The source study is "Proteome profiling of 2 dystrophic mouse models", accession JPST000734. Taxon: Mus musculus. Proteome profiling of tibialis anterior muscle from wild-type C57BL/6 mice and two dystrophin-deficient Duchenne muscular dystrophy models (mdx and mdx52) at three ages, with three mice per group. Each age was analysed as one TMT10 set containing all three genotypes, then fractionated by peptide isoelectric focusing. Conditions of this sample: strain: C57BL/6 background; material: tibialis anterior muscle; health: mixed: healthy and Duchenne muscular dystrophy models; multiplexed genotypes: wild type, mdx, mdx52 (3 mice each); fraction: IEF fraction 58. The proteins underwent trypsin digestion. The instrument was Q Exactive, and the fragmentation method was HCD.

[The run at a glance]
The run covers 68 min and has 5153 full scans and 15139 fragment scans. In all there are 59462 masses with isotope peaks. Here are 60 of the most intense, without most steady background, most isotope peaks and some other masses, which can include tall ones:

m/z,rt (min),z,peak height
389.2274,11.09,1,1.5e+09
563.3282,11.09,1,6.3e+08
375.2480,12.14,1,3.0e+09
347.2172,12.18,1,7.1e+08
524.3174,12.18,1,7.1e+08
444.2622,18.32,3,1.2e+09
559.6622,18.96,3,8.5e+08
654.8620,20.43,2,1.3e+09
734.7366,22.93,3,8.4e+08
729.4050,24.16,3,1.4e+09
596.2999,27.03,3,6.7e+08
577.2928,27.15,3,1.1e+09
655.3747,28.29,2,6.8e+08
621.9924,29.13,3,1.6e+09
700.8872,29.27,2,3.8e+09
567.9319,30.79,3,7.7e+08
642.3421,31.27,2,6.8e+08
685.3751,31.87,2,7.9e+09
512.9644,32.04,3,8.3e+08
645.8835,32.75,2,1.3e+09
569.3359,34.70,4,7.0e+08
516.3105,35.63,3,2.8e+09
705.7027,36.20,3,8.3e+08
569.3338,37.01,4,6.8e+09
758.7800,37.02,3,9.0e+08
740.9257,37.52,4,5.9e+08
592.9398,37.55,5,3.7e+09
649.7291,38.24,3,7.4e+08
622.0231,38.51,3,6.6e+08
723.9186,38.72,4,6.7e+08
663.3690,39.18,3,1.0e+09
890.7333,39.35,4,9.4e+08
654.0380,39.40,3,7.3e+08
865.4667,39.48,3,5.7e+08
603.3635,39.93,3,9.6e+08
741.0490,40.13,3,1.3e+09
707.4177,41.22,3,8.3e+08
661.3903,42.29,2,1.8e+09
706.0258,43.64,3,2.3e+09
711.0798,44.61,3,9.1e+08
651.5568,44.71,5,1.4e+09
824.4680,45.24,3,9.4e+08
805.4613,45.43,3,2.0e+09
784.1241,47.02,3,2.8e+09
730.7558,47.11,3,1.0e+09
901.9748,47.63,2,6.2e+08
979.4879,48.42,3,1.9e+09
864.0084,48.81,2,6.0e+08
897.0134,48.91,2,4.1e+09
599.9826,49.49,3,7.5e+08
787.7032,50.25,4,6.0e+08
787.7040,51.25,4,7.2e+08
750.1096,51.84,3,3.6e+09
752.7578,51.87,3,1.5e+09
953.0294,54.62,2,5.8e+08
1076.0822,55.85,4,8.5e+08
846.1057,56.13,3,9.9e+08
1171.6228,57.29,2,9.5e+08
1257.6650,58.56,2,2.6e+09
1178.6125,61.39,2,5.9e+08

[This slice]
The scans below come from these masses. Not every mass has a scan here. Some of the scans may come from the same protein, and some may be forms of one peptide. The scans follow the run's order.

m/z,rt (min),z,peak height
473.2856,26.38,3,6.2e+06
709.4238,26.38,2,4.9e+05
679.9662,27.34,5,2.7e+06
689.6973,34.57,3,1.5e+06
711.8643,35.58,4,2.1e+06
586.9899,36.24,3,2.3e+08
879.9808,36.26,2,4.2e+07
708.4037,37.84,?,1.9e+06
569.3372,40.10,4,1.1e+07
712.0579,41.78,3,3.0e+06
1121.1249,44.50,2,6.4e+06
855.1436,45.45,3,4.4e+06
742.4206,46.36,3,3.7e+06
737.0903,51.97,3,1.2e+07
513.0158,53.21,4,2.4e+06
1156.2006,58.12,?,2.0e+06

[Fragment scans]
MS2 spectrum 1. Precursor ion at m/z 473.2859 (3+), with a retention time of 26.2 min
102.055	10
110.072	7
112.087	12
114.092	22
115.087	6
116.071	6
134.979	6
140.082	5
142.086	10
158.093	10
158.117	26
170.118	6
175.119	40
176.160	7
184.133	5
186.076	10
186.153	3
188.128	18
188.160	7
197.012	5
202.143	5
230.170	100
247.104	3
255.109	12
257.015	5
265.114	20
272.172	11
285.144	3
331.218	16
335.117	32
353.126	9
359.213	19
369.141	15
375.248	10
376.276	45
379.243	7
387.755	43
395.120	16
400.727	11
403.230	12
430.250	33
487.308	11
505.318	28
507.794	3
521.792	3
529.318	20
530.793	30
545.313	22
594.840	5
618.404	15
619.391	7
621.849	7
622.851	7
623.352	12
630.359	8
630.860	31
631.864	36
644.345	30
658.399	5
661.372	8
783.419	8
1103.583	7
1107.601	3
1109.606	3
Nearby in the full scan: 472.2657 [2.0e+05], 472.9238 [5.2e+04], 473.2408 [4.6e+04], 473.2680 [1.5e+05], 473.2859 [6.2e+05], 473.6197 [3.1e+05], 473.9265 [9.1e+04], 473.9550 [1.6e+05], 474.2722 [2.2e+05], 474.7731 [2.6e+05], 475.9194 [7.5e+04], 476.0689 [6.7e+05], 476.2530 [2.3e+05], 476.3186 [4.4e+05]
Labelled peaks: 376.276 y1, 505.318 y2, 618.404 y3, 387.755 y4 2+, 359.213 b1, 430.250 b2, 529.318 b3, 644.345 b4, 400.727 b5 2+, 521.792 b7 2+, 487.308 y2-H2O, 379.243 y4-NH3 2+, 783.419 b5-NH3, 331.218 a1, 102.055 immonium E, 112.087 immonium R-NH3, 230.170 cleaved tag
Proposed sequence: [TMT6plex]-EAVDRLEK[TMT6plex]
P(correct): 99%
Source protein: Glutamyl-tRNA(Gln) amidotransferase subunit C, mitochondrial (Gatc, Q8CBY0)

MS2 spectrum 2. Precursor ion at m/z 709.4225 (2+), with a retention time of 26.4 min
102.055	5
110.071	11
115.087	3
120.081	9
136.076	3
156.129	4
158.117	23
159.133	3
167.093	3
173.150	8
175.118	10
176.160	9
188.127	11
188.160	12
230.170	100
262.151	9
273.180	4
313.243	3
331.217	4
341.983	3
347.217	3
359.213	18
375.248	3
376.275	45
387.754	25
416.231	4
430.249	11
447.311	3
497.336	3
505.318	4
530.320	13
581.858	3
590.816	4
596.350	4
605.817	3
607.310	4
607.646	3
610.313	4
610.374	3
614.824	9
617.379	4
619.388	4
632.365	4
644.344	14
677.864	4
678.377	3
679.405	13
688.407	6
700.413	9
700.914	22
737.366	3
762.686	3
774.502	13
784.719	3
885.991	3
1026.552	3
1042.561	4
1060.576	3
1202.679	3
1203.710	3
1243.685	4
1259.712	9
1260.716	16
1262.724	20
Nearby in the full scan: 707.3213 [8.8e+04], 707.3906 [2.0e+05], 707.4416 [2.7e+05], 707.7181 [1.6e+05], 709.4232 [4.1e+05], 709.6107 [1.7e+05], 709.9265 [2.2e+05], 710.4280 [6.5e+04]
The same neutral mass as scan 1, at another charge and at about the same time. Shared peaks include that scan's b1, b2, b4, y1, y2 and y4 2+.
Labelled peaks: 376.275 y1, 505.318 y2, 774.502 y4, 387.754 y4 2+, 530.320 y7 2+, 359.213 b1, 430.249 b2, 644.344 b4, 1042.561 b7, 331.217 a1, 700.413 prec-H2O 2+, 700.914 prec-NH3 2+, 102.055 immonium E, 230.170 cleaved tag
Proposed sequence: [TMT6plex]-EAVDRLEK[TMT6plex]
P(correct): 90%
Source protein: Glutamyl-tRNA(Gln) amidotransferase subunit C, mitochondrial (Gatc, Q8CBY0)

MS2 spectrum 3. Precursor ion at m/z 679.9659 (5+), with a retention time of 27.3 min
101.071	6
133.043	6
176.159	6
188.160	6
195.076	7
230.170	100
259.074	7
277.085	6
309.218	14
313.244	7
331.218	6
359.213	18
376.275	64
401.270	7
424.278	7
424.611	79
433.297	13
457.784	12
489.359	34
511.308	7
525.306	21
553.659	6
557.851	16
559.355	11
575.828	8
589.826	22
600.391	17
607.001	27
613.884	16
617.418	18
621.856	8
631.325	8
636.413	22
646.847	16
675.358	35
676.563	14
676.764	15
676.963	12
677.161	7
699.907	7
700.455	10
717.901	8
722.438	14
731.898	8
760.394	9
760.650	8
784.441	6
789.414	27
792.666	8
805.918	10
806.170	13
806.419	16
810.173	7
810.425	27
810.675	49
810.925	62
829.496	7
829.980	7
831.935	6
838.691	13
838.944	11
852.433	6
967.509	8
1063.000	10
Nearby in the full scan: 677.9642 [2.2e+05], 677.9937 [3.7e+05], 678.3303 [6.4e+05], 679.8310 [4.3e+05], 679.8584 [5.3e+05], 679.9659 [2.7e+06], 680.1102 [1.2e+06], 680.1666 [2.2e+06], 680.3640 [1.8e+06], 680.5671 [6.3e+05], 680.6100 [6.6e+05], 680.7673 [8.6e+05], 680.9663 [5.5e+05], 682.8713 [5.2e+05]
Labelled peaks: 376.275 y1, 433.297 y2, 457.784 y6 2+, 636.413 y7 2+, 424.611 y7 3+, 722.438 y9 2+, 829.980 y11 2+, 553.659 y11 3+, 607.001 y12 3+, 967.509 y13 2+, 359.213 b1, 525.306 b5 2+, 589.826 b6 2+, 646.847 b7 2+, 675.358 b8 2+, 731.898 b9 2+, 789.414 b10 2+, 1063.000 b15 2+, 331.218 a1, 676.563 prec-NH3 5+, 101.071 immonium Q, 133.043 immonium C(cam), 230.170 cleaved tag, 676.764 prec-NH3 5+ 13C, 676.963 prec-NH3 5+ 13C2, 677.161 prec-NH3 5+ 13C3
Proposed sequence: [TMT6plex]-EFK[TMT6plex]GEENGIDC[Carbamidomethyl]SQGDK[TMT6plex]PAE[Methyl]R[Methyl]GK[TMT6plex]
P(correct): 85%
Source protein: Ubiquitin-associated protein 2 (Ubap2, Q91VX2)

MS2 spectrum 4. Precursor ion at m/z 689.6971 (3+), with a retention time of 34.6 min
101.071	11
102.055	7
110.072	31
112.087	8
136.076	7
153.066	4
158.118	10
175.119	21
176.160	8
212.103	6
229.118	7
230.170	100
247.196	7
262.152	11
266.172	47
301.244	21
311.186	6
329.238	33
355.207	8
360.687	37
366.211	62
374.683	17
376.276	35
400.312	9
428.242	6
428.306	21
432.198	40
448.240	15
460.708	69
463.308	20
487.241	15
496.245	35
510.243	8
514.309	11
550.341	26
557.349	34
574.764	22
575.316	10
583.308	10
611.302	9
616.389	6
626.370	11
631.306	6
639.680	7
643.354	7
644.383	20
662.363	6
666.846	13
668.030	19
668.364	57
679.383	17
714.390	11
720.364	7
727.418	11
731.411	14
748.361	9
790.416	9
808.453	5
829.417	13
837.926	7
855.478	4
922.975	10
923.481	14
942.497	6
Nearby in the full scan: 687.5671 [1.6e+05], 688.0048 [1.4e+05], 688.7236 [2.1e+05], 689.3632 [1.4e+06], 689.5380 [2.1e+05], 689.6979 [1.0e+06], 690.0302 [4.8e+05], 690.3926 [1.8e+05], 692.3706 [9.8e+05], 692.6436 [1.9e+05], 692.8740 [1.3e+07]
Labelled peaks: 175.119 y1, 262.152 y2, 266.172 y4 2+, 731.411 y6, 366.211 y6 2+, 329.238 b1, 428.306 b2, 557.349 b3, 644.383 b4, 514.309 y4-NH3, 643.354 y5-NH3, 714.390 y6-NH3, 829.417 y7-NH3, 942.497 y8-NH3, 626.370 b4-H2O, 727.418 b5-CH4SO, 855.478 b6-CH4SO, 301.244 a1, 400.312 a2, 616.389 a4, 668.030 prec-CH4SO 3+, 101.071 immonium Q, 102.055 immonium E, 112.087 immonium R-NH3, 230.170 cleaved tag, 668.364 prec-CH4SO 3+ 13C
Proposed sequence: [TMT6plex]-VVESM[Oxidation]QSTLDAEIRSR selected as M+1
P(correct): 99%
Source protein: Myosin-4 (Myh4, Q5SX39) (or a close relative)

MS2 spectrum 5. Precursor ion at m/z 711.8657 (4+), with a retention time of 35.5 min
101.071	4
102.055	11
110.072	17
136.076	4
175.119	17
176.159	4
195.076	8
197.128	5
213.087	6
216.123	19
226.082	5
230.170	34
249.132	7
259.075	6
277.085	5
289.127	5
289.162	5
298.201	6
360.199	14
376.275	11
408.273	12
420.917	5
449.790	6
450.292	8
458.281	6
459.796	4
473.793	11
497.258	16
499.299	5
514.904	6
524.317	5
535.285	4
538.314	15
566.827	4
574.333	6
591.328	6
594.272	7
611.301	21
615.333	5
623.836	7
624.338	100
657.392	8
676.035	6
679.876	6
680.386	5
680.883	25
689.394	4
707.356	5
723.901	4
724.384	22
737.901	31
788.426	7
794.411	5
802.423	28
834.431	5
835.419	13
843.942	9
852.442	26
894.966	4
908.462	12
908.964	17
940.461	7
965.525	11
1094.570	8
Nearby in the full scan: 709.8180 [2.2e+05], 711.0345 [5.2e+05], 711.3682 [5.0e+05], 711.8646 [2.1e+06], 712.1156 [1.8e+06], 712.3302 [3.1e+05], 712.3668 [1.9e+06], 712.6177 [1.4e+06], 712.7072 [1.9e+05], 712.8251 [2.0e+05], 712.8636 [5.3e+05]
Labelled peaks: 175.119 y1, 289.162 y2, 360.199 y3, 497.258 y4, 249.132 y4 2+, 611.301 y5, 724.384 y6, 852.442 y7, 965.525 y8, 1094.570 y9, 458.281 b1, 408.273 b2 2+, 473.793 b3 2+, 538.314 b4 2+, 566.827 b5 2+, 624.338 b6 2+, 680.883 b7 2+, 737.901 b8 2+, 802.423 b9 2+, 535.285 b9 3+, 940.461 b11 2+, 594.272 y5-NH3, 835.419 y7-NH3, 615.333 b6-H2O 2+, 707.356 prec-H2O 4+, 259.075 int(EM[Oxidation]-H2O), 277.085 int(EM[Oxidation]), 101.071 immonium Q, 102.055 immonium E, 110.072 immonium H, 230.170 cleaved tag
Proposed sequence: [TMT6plex]-K[Succinyl]K[TMT6plex]MEGDLNEM[Oxidation]EIQLNHANR
P(correct): 90%
Source protein: Myosin-4 (Myh4, Q5SX39) (or a close relative)

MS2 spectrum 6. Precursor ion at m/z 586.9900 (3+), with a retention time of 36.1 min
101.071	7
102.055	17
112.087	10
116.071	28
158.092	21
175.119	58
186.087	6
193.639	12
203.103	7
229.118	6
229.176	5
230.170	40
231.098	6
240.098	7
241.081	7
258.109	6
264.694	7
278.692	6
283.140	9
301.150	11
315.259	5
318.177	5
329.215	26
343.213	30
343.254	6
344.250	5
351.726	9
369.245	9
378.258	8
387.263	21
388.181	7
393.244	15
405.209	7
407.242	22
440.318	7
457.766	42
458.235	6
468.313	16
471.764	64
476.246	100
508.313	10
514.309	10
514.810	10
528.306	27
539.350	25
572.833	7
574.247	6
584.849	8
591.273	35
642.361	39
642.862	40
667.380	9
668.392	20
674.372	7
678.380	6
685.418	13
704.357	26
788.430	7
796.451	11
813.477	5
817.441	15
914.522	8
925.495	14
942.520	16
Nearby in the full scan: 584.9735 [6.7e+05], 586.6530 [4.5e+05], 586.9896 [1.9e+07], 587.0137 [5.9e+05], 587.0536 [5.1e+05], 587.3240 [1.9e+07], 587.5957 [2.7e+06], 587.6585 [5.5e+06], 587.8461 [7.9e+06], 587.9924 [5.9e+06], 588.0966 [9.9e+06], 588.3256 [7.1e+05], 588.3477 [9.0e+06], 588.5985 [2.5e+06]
Labelled peaks: 175.119 y1, 318.177 y2, 405.209 y3, 476.246 y4, 591.273 y5, 704.357 y6, 817.441 y7, 193.639 b1 2+, 278.692 b3 2+, 685.418 b4, 343.213 b4 2+, 813.477 b5, 407.242 b5 2+, 942.520 b6, 471.764 b6 2+, 528.306 b7 2+, 584.849 b8 2+, 642.361 b9 2+, 158.092 y1-NH3, 301.150 y2-NH3, 388.181 y3-NH3, 458.235 y4-H2O, 574.247 y5-NH3, 468.313 b2-NH3, 539.350 b3-NH3, 668.392 b4-NH3, 796.451 b5-NH3, 925.495 b6-NH3, 914.522 a6, 203.103 int(SE[Methyl]-CO), 229.118 int(LD), 231.098 int(SE[Methyl]), 240.098 int(EQ-H2O), 258.109 int(EQ), 101.071 immonium Q, 102.055 immonium E, 112.087 immonium R-NH3, 230.170 cleaved tag, 642.862 b9 2+ 13C
Proposed sequence: [TMT6plex]-RVAEQELLDASE[Methyl]R
P(correct): 90%
Source protein: Myosin-4 (Myh4, Q5SX39)

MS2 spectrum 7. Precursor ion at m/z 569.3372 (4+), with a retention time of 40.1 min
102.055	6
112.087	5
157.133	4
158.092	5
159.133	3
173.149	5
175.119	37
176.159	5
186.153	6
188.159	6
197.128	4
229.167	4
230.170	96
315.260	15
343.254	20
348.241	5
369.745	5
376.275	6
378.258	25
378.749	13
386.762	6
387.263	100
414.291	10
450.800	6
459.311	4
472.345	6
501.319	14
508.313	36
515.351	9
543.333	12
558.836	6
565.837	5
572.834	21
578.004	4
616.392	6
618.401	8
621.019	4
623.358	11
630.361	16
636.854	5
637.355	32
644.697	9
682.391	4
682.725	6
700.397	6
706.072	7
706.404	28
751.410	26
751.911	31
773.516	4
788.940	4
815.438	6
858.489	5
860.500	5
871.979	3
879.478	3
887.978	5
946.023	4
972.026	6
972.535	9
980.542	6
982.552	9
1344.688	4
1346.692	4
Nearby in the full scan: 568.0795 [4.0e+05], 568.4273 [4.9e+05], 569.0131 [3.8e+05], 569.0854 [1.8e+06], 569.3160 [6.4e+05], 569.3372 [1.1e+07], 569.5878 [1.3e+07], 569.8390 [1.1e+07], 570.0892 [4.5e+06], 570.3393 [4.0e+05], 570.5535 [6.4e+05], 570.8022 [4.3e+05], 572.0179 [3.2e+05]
Labelled peaks: 175.119 y1, 773.516 y4, 387.263 y4 2+, 501.319 y6 2+, 565.837 y7 2+, 630.361 y8 2+, 578.004 y10 3+, 621.019 y11 3+, 644.697 y12 3+, 343.254 b1, 414.291 b2, 543.333 b3, 450.800 b4 2+, 508.313 b5 2+, 572.834 b6 2+, 637.355 b7 2+, 751.410 b9 2+, 815.438 b10 2+, 871.979 b11 2+, 158.092 y1-NH3, 515.351 y2-NH3, 378.749 y4-NH3 2+, 315.260 a1, 102.055 immonium E, 112.087 immonium R-NH3, 230.170 cleaved tag, 751.911 b9 2+ 13C
Proposed sequence: [TMT6plex]-IAEK[TMT6plex]DEEIDQLK[TMT6plex]R
P(correct): 99%
Source protein: Myosin-4 (Myh4, Q5SX39) (or a close relative)

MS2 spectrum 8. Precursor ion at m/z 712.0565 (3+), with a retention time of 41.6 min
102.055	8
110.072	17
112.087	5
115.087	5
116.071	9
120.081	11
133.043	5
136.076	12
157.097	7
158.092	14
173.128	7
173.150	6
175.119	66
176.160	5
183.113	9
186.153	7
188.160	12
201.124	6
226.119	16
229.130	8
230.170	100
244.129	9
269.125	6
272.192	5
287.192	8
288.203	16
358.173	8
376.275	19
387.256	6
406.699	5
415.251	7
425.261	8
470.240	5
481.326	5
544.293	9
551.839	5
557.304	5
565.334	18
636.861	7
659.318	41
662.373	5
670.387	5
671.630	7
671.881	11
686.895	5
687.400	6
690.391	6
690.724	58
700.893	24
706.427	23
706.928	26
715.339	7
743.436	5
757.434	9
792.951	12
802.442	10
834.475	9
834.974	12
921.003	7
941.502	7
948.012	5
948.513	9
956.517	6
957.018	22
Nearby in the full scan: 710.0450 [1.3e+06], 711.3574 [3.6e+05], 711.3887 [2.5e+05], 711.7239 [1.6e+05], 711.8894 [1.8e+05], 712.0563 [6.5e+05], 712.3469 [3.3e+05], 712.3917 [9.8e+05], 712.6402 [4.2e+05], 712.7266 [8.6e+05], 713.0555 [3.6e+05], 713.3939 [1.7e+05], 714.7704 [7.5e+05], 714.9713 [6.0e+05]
Labelled peaks: none made
Proposed sequence: not identified

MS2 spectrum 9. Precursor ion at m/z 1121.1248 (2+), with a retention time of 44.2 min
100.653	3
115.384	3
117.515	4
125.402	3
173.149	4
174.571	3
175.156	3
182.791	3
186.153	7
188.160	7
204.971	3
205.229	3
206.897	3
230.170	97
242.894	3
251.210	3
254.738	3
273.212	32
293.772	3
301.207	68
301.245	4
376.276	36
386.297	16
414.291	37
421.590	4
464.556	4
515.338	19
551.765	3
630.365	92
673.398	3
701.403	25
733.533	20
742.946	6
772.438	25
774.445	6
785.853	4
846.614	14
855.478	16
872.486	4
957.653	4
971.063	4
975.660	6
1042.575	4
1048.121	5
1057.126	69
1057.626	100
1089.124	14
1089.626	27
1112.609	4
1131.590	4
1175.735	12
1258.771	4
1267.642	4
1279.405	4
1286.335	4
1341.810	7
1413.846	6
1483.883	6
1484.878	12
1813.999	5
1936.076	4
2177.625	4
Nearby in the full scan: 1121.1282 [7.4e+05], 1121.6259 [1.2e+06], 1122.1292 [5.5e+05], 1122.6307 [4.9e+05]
Labelled peaks: 376.276 y1, 733.533 y2, 846.614 y3, 975.660 y4, 1175.735 y6, 301.207 b1, 414.291 b2, 515.338 b3, 630.365 b4, 701.403 b5, 772.438 b6, 957.653 y4-H2O, 1258.771 y7-CH4SO, 855.478 b7-CH4SO, 273.212 a1, 386.297 a2, 1089.124 prec-CH4SO 2+, 1112.609 prec-NH3 2+, 230.170 cleaved tag, 1089.626 prec-CH4SO 2+ 13C
Proposed sequence: [TMT6plex]-AITDAAM[Oxidation]M[Oxidation]AEELK[TMT6plex]K[TMT6plex]
P(correct): 99%
Source protein: Myosin-4 (Myh4, Q5SX39) (or a close relative)

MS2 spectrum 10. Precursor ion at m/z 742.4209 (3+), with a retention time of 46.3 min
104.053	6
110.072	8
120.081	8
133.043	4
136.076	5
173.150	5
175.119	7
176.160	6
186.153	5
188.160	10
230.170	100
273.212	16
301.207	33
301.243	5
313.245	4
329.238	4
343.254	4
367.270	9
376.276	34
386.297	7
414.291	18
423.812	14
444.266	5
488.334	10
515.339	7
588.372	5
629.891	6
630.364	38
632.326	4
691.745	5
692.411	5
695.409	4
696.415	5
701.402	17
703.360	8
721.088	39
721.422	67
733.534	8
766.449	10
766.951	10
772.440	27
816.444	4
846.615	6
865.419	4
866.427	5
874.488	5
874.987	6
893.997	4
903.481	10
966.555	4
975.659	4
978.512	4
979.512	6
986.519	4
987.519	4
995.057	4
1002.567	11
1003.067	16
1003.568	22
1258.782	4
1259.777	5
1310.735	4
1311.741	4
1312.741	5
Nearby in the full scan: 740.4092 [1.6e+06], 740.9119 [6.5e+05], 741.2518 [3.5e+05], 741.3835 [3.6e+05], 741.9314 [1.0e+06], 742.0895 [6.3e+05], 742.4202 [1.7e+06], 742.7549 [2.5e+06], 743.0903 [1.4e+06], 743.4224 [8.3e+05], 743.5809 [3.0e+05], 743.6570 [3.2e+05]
Against scan 9, this peptide measures about 15.99 Da lighter. Recurring here: scan 9's b3, b4, b5, b6, y1, y2, y3 and y4.
Labelled peaks: 376.276 y1, 733.534 y2, 367.270 y2 2+, 846.615 y3, 423.812 y3 2+, 975.659 y4, 488.334 y4 2+, 588.372 y6 2+, 301.207 b1, 414.291 b2, 515.339 b3, 630.364 b4, 701.402 b5, 772.440 b6, 903.481 b7, 1258.782 y7-CH4SO, 986.519 b8-CH4SO, 273.212 a1, 386.297 a2, 721.088 prec-CH4SO 3+, 104.053 immonium M, 230.170 cleaved tag, 721.422 prec-CH4SO 3+ 13C, 987.519 b8-CH4SO 13C, 1259.777 y7-CH4SO 13C
Proposed sequence: [TMT6plex]-AITDAAMM[Oxidation]AEELK[TMT6plex]K[TMT6plex]
P(correct): 95%
Source protein: Myosin-4 (Myh4, Q5SX39) (or a close relative)

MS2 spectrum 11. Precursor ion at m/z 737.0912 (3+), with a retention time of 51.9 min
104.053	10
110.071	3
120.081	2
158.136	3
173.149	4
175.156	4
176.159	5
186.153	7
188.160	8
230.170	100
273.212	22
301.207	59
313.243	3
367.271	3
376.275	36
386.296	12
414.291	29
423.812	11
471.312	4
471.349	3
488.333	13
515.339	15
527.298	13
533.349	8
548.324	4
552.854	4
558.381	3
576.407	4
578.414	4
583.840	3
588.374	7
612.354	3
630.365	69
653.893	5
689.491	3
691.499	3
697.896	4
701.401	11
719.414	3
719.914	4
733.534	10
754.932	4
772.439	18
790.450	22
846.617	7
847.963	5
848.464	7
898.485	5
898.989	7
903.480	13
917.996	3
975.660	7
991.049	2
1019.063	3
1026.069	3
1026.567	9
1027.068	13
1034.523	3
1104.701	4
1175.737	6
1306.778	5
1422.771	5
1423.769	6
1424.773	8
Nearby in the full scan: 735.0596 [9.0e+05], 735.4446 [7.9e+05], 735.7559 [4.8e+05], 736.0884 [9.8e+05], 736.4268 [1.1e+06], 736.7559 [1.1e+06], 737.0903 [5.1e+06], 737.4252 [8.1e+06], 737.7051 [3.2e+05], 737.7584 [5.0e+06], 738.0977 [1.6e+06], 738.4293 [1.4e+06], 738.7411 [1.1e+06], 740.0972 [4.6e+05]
Against scan 10, the neutral mass is about 15.99 Da lighter. Shared peaks include scan 10's y1, y2, y2 2+, y3, y3 2+, y4, y4 2+ and y6 2+.
Labelled peaks: 376.275 y1, 733.534 y2, 367.271 y2 2+, 846.617 y3, 423.812 y3 2+, 975.660 y4, 488.333 y4 2+, 1104.701 y5, 552.854 y5 2+, 1175.737 y6, 588.374 y6 2+, 1306.778 y7, 653.893 y7 2+, 719.414 y8 2+, 754.932 y9 2+, 790.450 y10 2+, 847.963 y11 2+, 898.485 y12 2+, 301.207 b1, 414.291 b2, 515.339 b3, 630.365 b4, 701.401 b5, 772.439 b6, 903.480 b7, 1034.523 b8, 612.354 b4-H2O, 273.212 a1, 386.296 a2, 471.349 int(LK[TMT6plex]), 104.053 immonium M, 230.170 cleaved tag, 719.914 y8 2+ 13C, 848.464 y11 2+ 13C, 898.989 y12 2+ 13C
Proposed sequence: [TMT6plex]-AITDAAMMAEELK[TMT6plex]K[TMT6plex]
P(correct): 99%
Source protein: Myosin-4 (Myh4, Q5SX39) (or a close relative)

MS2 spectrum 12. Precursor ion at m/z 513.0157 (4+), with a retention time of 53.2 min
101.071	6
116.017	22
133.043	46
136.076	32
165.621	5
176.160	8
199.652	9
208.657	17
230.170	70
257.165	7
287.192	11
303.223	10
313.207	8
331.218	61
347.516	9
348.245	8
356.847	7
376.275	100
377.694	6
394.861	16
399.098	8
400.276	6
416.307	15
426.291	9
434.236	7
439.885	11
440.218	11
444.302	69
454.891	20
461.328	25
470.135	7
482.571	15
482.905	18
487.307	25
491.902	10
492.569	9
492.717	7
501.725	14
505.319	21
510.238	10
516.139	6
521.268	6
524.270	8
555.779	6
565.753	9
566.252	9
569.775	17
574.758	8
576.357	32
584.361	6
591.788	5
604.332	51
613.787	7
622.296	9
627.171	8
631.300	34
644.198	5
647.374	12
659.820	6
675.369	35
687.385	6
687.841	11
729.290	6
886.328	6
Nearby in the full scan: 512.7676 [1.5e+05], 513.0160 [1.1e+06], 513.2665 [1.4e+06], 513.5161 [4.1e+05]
Labelled peaks: 376.275 y1, 505.319 y2, 576.357 y3, 574.758 y7 2+, 631.300 y8 2+, 687.841 y9 2+, 331.218 b1, 444.302 b2, 604.332 b3, 675.369 b4, 487.307 y2-H2O, 687.385 y4-NH3, 565.753 y7-H2O 2+, 622.296 y8-H2O 2+, 426.291 b2-H2O, 303.223 a1, 416.307 a2, 647.374 a4, 101.071 immonium Q, 133.043 immonium C(cam), 136.076 immonium Y, 230.170 cleaved tag, 566.252 y7-H2O 2+ 13C
Proposed sequence: [TMT6plex]-TIC[Carbamidomethyl]AILENYQAEK[TMT6plex] with a calcium ion in place of two protons (+37.947 Da); the site is not settled
P(correct): 90%
Source protein: Serine--tRNA ligase, cytoplasmic (Sars1, P26638)

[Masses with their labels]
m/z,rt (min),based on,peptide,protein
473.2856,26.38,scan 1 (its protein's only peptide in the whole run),[TMT6plex]-EAVDRLEK[TMT6plex],Gatc (rests on one peptide)
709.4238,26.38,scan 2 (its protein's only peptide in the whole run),[TMT6plex]-EAVDRLEK[TMT6plex],Gatc (rests on one peptide)
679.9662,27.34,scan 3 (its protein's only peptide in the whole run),[TMT6plex]-EFK[TMT6plex]GEENGIDC[Carbamidomethyl]SQGDK[TMT6plex]PAE[Methyl]R[Methyl]GK[TMT6plex],Ubap2 (rests on one peptide)
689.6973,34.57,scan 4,[TMT6plex]-VVESM[Oxidation]QSTLDAEIRSR selected as M+1,Myh4 (or a close relative)
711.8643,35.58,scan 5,[TMT6plex]-K[Succinyl]K[TMT6plex]MEGDLNEM[Oxidation]EIQLNHANR,Myh4 (or a close relative)
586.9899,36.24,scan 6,[TMT6plex]-RVAEQELLDASE[Methyl]R,Myh4
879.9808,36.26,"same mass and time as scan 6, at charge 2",[TMT6plex]-RVAEQELLDASE[Methyl]R,Myh4
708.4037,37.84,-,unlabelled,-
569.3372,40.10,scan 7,[TMT6plex]-IAEK[TMT6plex]DEEIDQLK[TMT6plex]R,Myh4 (or a close relative)
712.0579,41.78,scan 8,unlabelled,-
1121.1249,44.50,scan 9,[TMT6plex]-AITDAAM[Oxidation]M[Oxidation]AEELK[TMT6plex]K[TMT6plex],Myh4 (or a close relative)
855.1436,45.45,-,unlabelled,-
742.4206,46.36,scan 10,[TMT6plex]-AITDAAMM[Oxidation]AEELK[TMT6plex]K[TMT6plex],Myh4 (or a close relative)
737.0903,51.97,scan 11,[TMT6plex]-AITDAAMMAEELK[TMT6plex]K[TMT6plex],Myh4 (or a close relative)
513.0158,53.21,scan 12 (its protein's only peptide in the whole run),"[TMT6plex]-TIC[Carbamidomethyl]AILENYQAEK[TMT6plex] and a calcium ion in place of two protons (+37.947 Da), position not fixed by the fragments",Sars1 (rests on one peptide)
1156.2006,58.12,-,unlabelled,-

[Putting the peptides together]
- Scans 4, 5, 6, 7, 9, 10 and 11: 5 peptides of Myosin-4 (Myh4, Q5SX39). These scans cover residues 1580-1592, 1597-1612, 1620-1638, 1704-1716 and 1762-1775 of its 1939 residues. 4 of the peptides could also come from a close relative.